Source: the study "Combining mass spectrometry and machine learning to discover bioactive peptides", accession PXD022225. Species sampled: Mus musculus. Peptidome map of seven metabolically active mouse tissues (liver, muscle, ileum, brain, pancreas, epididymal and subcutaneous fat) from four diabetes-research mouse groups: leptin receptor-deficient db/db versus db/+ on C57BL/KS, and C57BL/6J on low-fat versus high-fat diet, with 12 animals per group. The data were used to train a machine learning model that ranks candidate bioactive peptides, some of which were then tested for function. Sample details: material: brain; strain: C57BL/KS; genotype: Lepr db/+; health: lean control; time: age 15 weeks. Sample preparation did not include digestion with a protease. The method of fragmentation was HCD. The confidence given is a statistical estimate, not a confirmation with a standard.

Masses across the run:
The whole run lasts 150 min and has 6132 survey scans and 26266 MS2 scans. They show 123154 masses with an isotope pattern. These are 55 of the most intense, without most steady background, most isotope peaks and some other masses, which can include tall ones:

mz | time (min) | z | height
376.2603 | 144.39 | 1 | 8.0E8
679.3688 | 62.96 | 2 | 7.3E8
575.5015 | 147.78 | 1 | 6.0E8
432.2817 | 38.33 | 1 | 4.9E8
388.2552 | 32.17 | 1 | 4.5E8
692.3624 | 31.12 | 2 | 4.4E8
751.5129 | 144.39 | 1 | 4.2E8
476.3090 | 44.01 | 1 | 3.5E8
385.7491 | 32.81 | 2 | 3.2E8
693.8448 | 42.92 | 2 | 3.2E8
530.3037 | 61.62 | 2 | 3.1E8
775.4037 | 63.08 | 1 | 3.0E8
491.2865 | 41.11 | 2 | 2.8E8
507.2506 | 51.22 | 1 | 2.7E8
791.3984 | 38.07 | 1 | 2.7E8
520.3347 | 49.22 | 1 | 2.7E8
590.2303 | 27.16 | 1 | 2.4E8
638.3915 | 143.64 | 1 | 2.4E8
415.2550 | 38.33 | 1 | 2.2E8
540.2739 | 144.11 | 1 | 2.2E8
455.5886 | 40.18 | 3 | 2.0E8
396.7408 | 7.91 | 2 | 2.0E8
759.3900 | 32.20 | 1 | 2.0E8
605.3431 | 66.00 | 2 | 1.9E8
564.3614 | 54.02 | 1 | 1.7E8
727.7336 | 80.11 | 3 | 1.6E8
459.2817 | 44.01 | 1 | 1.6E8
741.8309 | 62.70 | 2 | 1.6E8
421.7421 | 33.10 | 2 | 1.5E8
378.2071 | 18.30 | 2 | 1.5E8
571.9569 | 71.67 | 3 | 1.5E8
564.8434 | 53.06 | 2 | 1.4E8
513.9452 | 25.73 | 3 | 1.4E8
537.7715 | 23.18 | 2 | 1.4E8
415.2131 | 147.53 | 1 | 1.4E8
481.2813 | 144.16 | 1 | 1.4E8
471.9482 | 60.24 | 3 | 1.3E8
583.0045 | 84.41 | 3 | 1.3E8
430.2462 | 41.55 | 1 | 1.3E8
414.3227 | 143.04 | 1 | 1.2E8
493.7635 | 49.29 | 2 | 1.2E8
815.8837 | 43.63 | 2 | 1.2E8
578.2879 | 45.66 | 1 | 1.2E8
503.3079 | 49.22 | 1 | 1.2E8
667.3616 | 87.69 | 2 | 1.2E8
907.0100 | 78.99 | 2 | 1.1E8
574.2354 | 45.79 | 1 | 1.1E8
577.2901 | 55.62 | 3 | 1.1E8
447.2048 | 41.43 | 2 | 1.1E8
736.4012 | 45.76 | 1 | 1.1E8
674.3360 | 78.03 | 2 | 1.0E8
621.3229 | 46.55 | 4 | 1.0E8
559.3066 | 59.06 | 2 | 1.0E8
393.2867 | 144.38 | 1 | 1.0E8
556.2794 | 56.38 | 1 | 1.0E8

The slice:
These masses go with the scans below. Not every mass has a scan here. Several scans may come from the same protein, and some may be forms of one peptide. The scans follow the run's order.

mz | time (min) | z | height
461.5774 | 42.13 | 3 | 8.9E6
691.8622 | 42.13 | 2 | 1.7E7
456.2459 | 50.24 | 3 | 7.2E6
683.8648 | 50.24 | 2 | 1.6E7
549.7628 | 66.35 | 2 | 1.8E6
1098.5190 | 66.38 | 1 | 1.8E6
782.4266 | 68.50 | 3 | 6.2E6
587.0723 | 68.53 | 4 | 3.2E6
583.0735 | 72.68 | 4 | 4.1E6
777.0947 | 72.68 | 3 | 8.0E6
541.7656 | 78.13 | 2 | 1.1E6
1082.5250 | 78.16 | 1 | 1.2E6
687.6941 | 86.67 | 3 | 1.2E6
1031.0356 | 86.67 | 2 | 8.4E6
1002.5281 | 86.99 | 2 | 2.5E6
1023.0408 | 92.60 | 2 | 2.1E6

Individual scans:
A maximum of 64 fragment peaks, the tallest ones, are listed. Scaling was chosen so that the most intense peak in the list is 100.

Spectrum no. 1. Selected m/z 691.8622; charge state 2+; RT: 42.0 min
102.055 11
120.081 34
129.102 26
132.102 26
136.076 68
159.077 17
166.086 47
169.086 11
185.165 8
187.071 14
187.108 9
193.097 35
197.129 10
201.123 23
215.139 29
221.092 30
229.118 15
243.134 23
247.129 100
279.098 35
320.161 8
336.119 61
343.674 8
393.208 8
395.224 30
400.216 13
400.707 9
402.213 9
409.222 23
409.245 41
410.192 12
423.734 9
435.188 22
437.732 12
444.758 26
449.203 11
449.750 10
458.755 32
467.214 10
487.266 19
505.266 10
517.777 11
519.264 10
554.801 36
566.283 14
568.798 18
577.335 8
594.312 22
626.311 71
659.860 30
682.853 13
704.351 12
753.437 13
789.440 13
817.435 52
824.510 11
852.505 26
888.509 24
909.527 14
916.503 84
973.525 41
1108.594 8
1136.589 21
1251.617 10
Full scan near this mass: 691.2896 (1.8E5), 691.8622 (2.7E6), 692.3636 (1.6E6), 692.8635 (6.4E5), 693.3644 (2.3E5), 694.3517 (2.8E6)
Best hit: RKGM[Oxidation]NTLVGYDL [0.99]
From: Cytochrome c oxidase subunit 5A, mitochondrial (Cox5a, P12787)
Assigned peaks: 132.102 = y1, 136.076 = imm Y, 193.097 = int(GY-CO), 197.129 = int(TL-H2O), 215.139 = int(TL), 221.092 = int(GY), 229.118 = y2-H2O, 247.129 = y2, 279.098 = int(YD), 320.161 = int(VGY), 336.119 = int(GYD), 343.674 = b6-H2O++, 400.216 = b7-H2O++, 400.707 = b7-NH3++, 409.222 = b7++, 410.192 = y3, 435.188 = int(VGYD), 449.203 = y4-H2O, 449.750 = b8-H2O++, 458.755 = b8++, 467.214 = y4, 487.266 = b9++, 566.283 = y5, 568.798 = b10++, 626.311 = b11++, 659.860 = prec-CH4SO++, 682.853 = prec-H2O++, 704.351 = b6, 753.437 = b7-CH4SO, 789.440 = a7, 817.435 = b7, 852.505 = b8-CH4SO, 888.509 = a8, 909.527 = b9-CH4SO, 916.503 = b8, 973.525 = b9, 1108.594 = a10, 1136.589 = b10, 1251.617 = b11

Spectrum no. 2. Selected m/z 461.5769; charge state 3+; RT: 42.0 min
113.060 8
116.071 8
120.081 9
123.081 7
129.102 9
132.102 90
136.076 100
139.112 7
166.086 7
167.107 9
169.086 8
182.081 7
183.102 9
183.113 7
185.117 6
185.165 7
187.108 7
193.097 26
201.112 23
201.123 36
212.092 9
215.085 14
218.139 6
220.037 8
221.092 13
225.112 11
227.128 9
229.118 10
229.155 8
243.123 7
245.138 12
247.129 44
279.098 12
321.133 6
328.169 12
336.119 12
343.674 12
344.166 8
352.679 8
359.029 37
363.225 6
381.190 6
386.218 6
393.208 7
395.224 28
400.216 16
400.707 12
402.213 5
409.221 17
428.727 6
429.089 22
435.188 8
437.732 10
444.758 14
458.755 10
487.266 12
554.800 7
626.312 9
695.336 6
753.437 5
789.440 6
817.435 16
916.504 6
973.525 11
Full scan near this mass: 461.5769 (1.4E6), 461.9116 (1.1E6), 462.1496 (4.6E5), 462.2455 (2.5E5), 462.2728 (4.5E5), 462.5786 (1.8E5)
Same neutral mass as scan 1, in a different charge state and at about the same time. Recurring here: that scan's b7++, b8, b8++, b9, b9++, b11++, y1 and y2.
Best hit: RKGM[Oxidation]NTLVGYDL [0.99]
From: Cytochrome c oxidase subunit 5A, mitochondrial (Cox5a, P12787)
Assigned peaks: 132.102 = y1, 136.076 = imm Y, 193.097 = int(GY-CO), 221.092 = int(GY), 229.118 = y2-H2O, 247.129 = y2, 279.098 = int(YD), 336.119 = int(GYD), 343.674 = b6-H2O++, 344.166 = b6-NH3++, 352.679 = b6++, 400.216 = b7-H2O++, 400.707 = b7-NH3++, 409.221 = b7++, 435.188 = int(VGYD), 458.755 = b8++, 487.266 = b9++, 626.312 = b11++, 753.437 = b7-CH4SO, 789.440 = a7, 817.435 = b7, 916.504 = b8, 973.525 = b9

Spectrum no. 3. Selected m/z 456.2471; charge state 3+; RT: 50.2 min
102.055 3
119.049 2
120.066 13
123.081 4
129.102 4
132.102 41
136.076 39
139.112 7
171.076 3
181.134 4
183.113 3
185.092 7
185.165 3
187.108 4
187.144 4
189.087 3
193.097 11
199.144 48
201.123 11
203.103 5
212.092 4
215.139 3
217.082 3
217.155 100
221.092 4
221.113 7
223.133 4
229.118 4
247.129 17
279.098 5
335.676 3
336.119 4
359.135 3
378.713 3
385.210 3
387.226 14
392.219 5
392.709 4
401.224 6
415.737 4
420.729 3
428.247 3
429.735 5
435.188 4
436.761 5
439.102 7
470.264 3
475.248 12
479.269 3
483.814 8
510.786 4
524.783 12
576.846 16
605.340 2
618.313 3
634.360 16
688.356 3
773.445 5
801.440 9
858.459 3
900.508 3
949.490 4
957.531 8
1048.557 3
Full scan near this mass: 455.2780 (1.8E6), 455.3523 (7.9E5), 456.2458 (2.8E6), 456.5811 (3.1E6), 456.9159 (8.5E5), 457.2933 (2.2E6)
Against scan 2, the neutral mass is about 15.99 Da lighter. Shared peaks include scan 2's y1 and y2. Shifted by that mass, divided by the ion's charge: scan 2's b7 to 801.440, b7++ to 401.224, b8 to 900.508, b9 to 957.531, b9++ to 479.269.
Best hit: RKGMNTLVGYDL [0.99]
From: Cytochrome c oxidase subunit 5A, mitochondrial (Cox5a, P12787)
Assigned peaks: 132.102 = y1, 136.076 = imm Y, 229.118 = y2-H2O, 247.129 = y2, 335.676 = b6-H2O++, 336.119 = int(GYD), 392.219 = b7-H2O++, 392.709 = b7-NH3++, 401.224 = b7++, 435.188 = int(VGYD), 470.264 = b9-H2O++, 479.269 = b9++, 618.313 = b11++, 688.356 = b6, 773.445 = a7, 801.440 = b7, 900.508 = b8, 957.531 = b9

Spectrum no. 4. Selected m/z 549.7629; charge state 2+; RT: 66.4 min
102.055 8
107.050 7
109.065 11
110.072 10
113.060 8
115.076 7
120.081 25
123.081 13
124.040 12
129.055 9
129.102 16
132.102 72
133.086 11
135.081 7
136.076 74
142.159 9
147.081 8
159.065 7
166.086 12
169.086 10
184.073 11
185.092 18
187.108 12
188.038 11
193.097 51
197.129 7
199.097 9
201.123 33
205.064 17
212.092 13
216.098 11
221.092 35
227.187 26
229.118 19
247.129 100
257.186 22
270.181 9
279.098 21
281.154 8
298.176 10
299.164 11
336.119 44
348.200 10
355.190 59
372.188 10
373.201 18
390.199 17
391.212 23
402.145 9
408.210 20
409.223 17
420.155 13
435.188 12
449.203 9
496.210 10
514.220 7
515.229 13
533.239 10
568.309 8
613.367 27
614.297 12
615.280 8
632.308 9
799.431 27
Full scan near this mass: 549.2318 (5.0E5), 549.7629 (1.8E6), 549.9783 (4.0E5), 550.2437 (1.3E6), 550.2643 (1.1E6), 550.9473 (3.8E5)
Relative to scan 2, this peptide measures about 284.20 Da lighter. The peaks in common include that scan's y1 and y2. Moved by the same mass: that scan's b7 to 533.239 (b5 here), b8 to 632.308 (b6 here).
Best hit: GM[Oxidation]NTLVGYDL [0.99]
From: Cytochrome c oxidase subunit 5A, mitochondrial (Cox5a, P12787)
Assigned peaks: 132.102 = y1, 136.076 = imm Y, 205.064 = b2, 229.118 = y2-H2O, 247.129 = y2, 270.181 = int(LVG), 336.119 = int(GYD), 402.145 = b4-H2O, 420.155 = b4, 435.188 = int(VGYD), 449.203 = y4-H2O, 515.229 = b5-H2O, 533.239 = b5, 568.309 = b6-CH4SO, 614.297 = b6-H2O, 615.280 = b6-NH3, 632.308 = b6

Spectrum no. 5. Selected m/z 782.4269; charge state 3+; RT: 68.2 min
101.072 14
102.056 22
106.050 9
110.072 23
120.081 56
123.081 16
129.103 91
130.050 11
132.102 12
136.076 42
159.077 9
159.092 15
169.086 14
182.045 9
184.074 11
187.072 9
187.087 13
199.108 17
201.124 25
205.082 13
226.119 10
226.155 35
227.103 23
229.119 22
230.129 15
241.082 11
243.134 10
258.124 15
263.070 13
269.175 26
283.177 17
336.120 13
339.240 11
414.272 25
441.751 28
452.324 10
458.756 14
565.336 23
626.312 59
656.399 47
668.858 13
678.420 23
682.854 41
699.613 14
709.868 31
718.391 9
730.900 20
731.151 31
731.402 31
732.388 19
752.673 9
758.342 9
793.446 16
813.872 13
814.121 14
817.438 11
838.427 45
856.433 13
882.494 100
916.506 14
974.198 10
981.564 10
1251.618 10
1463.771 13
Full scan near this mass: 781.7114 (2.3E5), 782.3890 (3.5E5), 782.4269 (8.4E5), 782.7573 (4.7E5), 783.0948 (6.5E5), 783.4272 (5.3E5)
Compared with scan 1, this peptide measures about 962.55 Da heavier. Shared peaks include that scan's b7, b8, b8++, b11 and b11++.
Best hit: RKGM[Oxidation]NTLVGYDLVPEPKIIDA [0.90]
From: Cytochrome c oxidase subunit 5A, mitochondrial (Cox5a, P12787)
Assigned peaks: 102.056 = imm E, 136.076 = imm Y, 187.072 = y2-H2O, 205.082 = y2, 336.120 = int(GYD), 339.240 = int(PKI), 441.751 = y8++, 452.324 = int(PKII), 458.756 = b8++, 565.336 = int(PEPKI), 626.312 = b11++, 656.399 = y6, 678.420 = int(PEPKII), 682.854 = b12++, 732.388 = b13++, 817.438 = b7, 882.494 = y8, 916.506 = b8, 981.564 = y9, 1251.618 = b11, 1463.771 = b13

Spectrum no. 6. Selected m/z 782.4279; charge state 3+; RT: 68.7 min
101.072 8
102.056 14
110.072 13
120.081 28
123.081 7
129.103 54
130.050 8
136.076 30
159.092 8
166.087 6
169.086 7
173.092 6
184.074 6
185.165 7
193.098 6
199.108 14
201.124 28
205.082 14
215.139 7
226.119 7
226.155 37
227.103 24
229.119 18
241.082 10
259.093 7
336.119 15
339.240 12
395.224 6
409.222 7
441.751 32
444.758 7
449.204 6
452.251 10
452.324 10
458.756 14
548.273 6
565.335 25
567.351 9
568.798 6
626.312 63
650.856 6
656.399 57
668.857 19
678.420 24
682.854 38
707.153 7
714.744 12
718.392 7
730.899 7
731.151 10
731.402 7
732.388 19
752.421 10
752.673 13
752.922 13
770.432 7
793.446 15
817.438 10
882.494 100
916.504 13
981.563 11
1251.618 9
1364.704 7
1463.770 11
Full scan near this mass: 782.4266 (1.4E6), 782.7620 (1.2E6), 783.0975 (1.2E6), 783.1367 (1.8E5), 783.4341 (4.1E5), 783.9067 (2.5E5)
Same precursor as scan 5. Recurring here: scan 5's b12++, b13, b13++, y2, y6, y8, y8++ and y9.
Best hit: RKGM[Oxidation]NTLVGYDLVPEPKIIDA [0.90]
From: Cytochrome c oxidase subunit 5A, mitochondrial (Cox5a, P12787)
Assigned peaks: 102.056 = imm E, 136.076 = imm Y, 199.108 = int(PE-CO), 201.124 = int(DL-CO), 205.082 = y2, 215.139 = int(TL), 226.155 = int(PK), 227.103 = int(PE), 229.119 = int(DL), 336.119 = int(GYD), 339.240 = int(PKI), 409.222 = b7++, 441.751 = y8++, 449.204 = int(GYDL), 452.251 = int(PEPK), 452.324 = int(PKII), 458.756 = b8++, 565.335 = int(PEPKI), 567.351 = int(PKIID), 568.798 = b10++, 626.312 = b11++, 656.399 = y6, 678.420 = int(PEPKII), 682.854 = b12++, 732.388 = b13++, 817.438 = b7, 882.494 = y8, 916.504 = b8, 981.563 = y9, 1251.618 = b11, 1364.704 = b12, 1463.770 = b13

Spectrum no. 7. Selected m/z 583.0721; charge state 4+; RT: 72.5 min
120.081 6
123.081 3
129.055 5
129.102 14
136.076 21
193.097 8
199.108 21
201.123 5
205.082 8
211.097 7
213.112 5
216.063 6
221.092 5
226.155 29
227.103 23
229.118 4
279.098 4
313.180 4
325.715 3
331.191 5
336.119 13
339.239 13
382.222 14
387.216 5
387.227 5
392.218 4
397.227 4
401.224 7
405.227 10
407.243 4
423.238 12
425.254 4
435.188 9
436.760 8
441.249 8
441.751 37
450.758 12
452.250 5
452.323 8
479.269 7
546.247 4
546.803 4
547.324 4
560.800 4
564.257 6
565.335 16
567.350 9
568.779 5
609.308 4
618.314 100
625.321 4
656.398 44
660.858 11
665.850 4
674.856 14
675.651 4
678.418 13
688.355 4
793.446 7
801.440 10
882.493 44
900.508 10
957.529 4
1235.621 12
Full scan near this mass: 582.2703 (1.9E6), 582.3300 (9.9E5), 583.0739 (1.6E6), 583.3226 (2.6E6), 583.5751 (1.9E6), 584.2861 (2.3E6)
Relative to scan 5, this peptide measures about 16.00 Da lighter. Shared peaks include scan 5's y2, y6, y8 and y8++. Moved by the same mass, divided by the ion's charge: scan 5's b7 to 801.440, b8 to 900.508, b8++ to 450.758, b11 to 1235.621, b11++ to 618.314.
Best hit: RKGMNTLVGYDLVPEPKIIDA [0.99]
From: Cytochrome c oxidase subunit 5A, mitochondrial (Cox5a, P12787)
Assigned peaks: 136.076 = imm Y, 193.097 = int(GY-CO), 199.108 = int(PE-CO), 201.123 = int(DL-CO), 205.082 = y2, 221.092 = int(GY), 226.155 = int(PK), 227.103 = int(PE), 229.118 = int(DL), 279.098 = int(YD), 336.119 = int(GYD), 339.239 = int(PKI), 392.218 = b7-H2O++, 401.224 = b7++, 435.188 = int(VGYD), 441.751 = y8++, 450.758 = b8++, 452.250 = int(PEPK), 452.323 = int(PKII), 479.269 = b9++, 560.800 = b10++, 565.335 = int(PEPKI), 567.350 = int(PKIID), 609.308 = b11-H2O++, 618.314 = b11++, 656.398 = y6, 665.850 = b12-H2O++, 674.856 = b12++, 678.418 = int(PEPKII), 688.355 = b6, 801.440 = b7, 882.493 = y8, 900.508 = b8, 957.529 = b9, 1235.621 = b11

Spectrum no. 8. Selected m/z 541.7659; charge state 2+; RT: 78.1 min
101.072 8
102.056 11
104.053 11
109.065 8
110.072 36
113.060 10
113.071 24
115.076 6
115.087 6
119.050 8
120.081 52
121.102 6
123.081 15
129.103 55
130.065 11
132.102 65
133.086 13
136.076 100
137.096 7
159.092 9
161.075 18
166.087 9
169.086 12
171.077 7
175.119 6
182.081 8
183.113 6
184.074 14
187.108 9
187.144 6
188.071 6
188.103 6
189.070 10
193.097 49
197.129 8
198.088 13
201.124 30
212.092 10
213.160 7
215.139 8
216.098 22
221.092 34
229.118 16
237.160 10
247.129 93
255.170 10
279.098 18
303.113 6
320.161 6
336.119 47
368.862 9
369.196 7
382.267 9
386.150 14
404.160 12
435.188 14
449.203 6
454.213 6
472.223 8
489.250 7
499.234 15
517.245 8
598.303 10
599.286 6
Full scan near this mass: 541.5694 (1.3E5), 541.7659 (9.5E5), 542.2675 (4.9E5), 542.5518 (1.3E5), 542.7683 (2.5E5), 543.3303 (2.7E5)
Against scan 4, this peptide measures about 15.99 Da lighter. The peaks in common include that scan's y1 and y2. Moved by the same mass: that scan's b2 to 189.070, b4 to 404.160, b5 to 517.245.
Best hit: GMNTLVGYDL [0.99]
From: Cytochrome c oxidase subunit 5A, mitochondrial (Cox5a, P12787)
Assigned peaks: 104.053 = imm M, 132.102 = y1, 136.076 = imm Y, 161.075 = a2, 189.070 = b2, 229.118 = y2-H2O, 247.129 = y2, 303.113 = b3, 320.161 = int(VGY), 336.119 = int(GYD), 386.150 = b4-H2O, 404.160 = b4, 435.188 = int(VGYD), 449.203 = y4-H2O, 489.250 = a5, 499.234 = b5-H2O, 517.245 = b5, 598.303 = b6-H2O, 599.286 = b6-NH3

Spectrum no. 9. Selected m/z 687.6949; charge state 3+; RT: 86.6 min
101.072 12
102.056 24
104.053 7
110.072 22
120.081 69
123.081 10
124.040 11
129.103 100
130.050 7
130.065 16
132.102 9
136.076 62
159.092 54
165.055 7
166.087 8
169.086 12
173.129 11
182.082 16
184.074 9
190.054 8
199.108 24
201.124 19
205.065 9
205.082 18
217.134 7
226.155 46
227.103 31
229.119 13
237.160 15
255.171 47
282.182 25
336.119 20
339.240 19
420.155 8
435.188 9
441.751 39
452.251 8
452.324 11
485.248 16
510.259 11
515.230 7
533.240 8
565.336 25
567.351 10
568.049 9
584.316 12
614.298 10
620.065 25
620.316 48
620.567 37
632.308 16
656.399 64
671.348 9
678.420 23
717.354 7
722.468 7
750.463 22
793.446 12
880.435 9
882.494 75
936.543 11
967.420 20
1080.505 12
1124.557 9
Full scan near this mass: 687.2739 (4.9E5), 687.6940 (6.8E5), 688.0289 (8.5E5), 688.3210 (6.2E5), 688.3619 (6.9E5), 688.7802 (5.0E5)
Relative to scan 5, this peptide measures about 284.20 Da lighter. Shared peaks include that scan's y2, y6, y8 and y8++. Shifted by that mass: that scan's b7 to 533.240 (b5 here), b8 to 632.308 (b6 here), b11 to 967.420 (b9 here).
Best hit: GM[Oxidation]NTLVGYDLVPEPKIIDA [0.99]
From: Cytochrome c oxidase subunit 5A, mitochondrial (Cox5a, P12787)
Assigned peaks: 102.056 = imm E, 104.053 = imm M, 136.076 = imm Y, 205.065 = b2, 205.082 = y2, 336.119 = int(GYD), 339.240 = int(PKI), 420.155 = b4, 435.188 = int(VGYD), 441.751 = y8++, 452.251 = int(PEPK), 452.324 = int(PKII), 515.230 = b5-H2O, 533.240 = b5, 565.336 = int(PEPKI), 567.351 = int(PKIID), 614.298 = b6-H2O, 632.308 = b6, 656.399 = y6, 678.420 = int(PEPKII), 882.494 = y8, 967.420 = b9, 1080.505 = b10

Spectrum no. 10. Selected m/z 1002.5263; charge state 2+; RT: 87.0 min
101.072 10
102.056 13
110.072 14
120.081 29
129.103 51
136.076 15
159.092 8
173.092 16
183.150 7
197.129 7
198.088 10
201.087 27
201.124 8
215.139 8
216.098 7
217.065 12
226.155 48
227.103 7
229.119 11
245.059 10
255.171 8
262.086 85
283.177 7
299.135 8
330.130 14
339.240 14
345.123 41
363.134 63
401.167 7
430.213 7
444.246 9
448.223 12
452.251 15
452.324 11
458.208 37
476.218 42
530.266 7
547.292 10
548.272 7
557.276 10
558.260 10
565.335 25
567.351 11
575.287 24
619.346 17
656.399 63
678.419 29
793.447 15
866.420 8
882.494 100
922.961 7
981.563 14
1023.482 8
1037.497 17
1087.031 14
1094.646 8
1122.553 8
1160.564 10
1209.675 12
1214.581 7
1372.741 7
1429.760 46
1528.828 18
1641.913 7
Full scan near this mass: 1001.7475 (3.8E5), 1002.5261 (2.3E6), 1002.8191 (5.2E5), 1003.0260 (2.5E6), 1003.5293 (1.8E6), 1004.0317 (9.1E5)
Against scan 9, the neutral mass is about 57.02 Da lighter. The peaks in common include that scan's y6 and y8. Moved by the same mass: that scan's b4 to 363.134 (b3 here), b5 to 476.218 (b4 here), b6 to 575.287 (b5 here), b10 to 1023.482 (b9 here).
Best hit: M[Oxidation]NTLVGYDLVPEPKIIDA [0.99]
From: Cytochrome c oxidase subunit 5A, mitochondrial (Cox5a, P12787)
Assigned peaks: 102.056 = imm E, 136.076 = imm Y, 197.129 = int(VP), 198.088 = b2-CH4SO, 201.124 = int(DL-CO), 215.139 = int(TL), 216.098 = int(NT), 226.155 = int(PK), 227.103 = int(PE), 229.119 = int(DL), 245.059 = b2-NH3, 262.086 = b2, 299.135 = b3-CH4SO, 339.240 = int(PKI), 345.123 = b3-H2O, 363.134 = b3, 448.223 = a4, 452.251 = int(PEPK), 452.324 = int(PKII), 458.208 = b4-H2O, 476.218 = b4, 547.292 = a5, 557.276 = b5-H2O, 558.260 = b5-NH3, 565.335 = int(PEPKI), 567.351 = int(PKIID), 575.287 = b5, 656.399 = y6, 678.419 = int(PEPKII), 882.494 = y8, 981.563 = y9, 1023.482 = b9, 1094.646 = y10, 1122.553 = b10, 1209.675 = y11, 1372.741 = y12, 1429.760 = y13, 1528.828 = y14, 1641.913 = y15

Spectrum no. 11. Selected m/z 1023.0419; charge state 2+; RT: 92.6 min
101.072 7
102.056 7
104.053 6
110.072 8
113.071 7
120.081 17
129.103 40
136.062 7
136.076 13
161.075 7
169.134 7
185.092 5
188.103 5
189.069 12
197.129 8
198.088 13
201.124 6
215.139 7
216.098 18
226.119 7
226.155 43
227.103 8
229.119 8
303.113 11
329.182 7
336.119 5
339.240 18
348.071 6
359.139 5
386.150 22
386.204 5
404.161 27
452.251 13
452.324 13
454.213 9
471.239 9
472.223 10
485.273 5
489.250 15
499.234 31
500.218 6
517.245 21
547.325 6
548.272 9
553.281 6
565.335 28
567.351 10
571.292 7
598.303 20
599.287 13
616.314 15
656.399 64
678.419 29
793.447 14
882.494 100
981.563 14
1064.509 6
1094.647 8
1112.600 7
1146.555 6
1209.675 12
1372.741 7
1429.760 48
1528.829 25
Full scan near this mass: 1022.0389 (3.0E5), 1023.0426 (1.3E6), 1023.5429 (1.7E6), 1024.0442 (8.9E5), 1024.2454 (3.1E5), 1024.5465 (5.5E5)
Against scan 9, this peptide measures about 15.99 Da lighter. Recurring here: scan 9's y6 and y8. Moved by the same mass: that scan's b2 to 189.069, b4 to 404.161, b5 to 517.245, b6 to 616.314, b10 to 1064.509.
Best hit: GMNTLVGYDLVPEPKIIDA [0.99]
From: Cytochrome c oxidase subunit 5A, mitochondrial (Cox5a, P12787)
Assigned peaks: 102.056 = imm E, 104.053 = imm M, 136.076 = imm Y, 161.075 = a2, 169.134 = int(VP-CO), 188.103 = int(NT-CO), 189.069 = b2, 197.129 = int(VP), 198.088 = int(NT-H2O), 201.124 = int(DL-CO), 215.139 = int(TL), 216.098 = int(NT), 226.155 = int(PK), 227.103 = int(PE), 229.119 = int(DL), 303.113 = b3, 329.182 = int(NTL), 336.119 = int(GYD), 339.240 = int(PKI), 386.150 = b4-H2O, 404.161 = b4, 452.251 = int(PEPK), 452.324 = int(PKII), 489.250 = a5, 499.234 = b5-H2O, 500.218 = b5-NH3, 517.245 = b5, 565.335 = int(PEPKI), 567.351 = int(PKIID), 598.303 = b6-H2O, 599.287 = b6-NH3, 616.314 = b6, 656.399 = y6, 678.419 = int(PEPKII), 882.494 = y8, 981.563 = y9, 1064.509 = b10, 1094.647 = y10, 1146.555 = b11-NH3, 1209.675 = y11, 1372.741 = y12, 1429.760 = y13, 1528.829 = y14

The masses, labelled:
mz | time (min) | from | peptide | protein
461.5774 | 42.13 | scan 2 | RKGM[Oxidation]NTLVGYDL | Cox5a
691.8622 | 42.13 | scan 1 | RKGM[Oxidation]NTLVGYDL | Cox5a
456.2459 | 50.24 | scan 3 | RKGMNTLVGYDL | Cox5a
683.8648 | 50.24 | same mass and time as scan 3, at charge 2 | RKGMNTLVGYDL | Cox5a
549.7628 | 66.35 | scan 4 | GM[Oxidation]NTLVGYDL | Cox5a
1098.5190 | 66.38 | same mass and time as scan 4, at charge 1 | GM[Oxidation]NTLVGYDL | Cox5a
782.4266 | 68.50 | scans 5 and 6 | RKGM[Oxidation]NTLVGYDLVPEPKIIDA | Cox5a
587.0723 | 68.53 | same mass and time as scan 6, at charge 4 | RKGM[Oxidation]NTLVGYDLVPEPKIIDA | Cox5a
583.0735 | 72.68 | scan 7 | RKGMNTLVGYDLVPEPKIIDA | Cox5a
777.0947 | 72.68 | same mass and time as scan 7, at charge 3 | RKGMNTLVGYDLVPEPKIIDA | Cox5a
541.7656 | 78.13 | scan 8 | GMNTLVGYDL | Cox5a
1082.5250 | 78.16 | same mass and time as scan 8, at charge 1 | GMNTLVGYDL | Cox5a
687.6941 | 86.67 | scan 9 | GM[Oxidation]NTLVGYDLVPEPKIIDA | Cox5a
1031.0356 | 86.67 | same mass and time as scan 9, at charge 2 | GM[Oxidation]NTLVGYDLVPEPKIIDA | Cox5a
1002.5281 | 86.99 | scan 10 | M[Oxidation]NTLVGYDLVPEPKIIDA | Cox5a
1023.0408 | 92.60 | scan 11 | GMNTLVGYDLVPEPKIIDA | Cox5a

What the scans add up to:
- Scans 1, 2, 3, 4, 5, 6, 7, 8, 9, 10 and 11: 5 peptides of Cytochrome c oxidase subunit 5A, mitochondrial (Cox5a, P12787). These scans cover residues 67-87 of its 146 residues.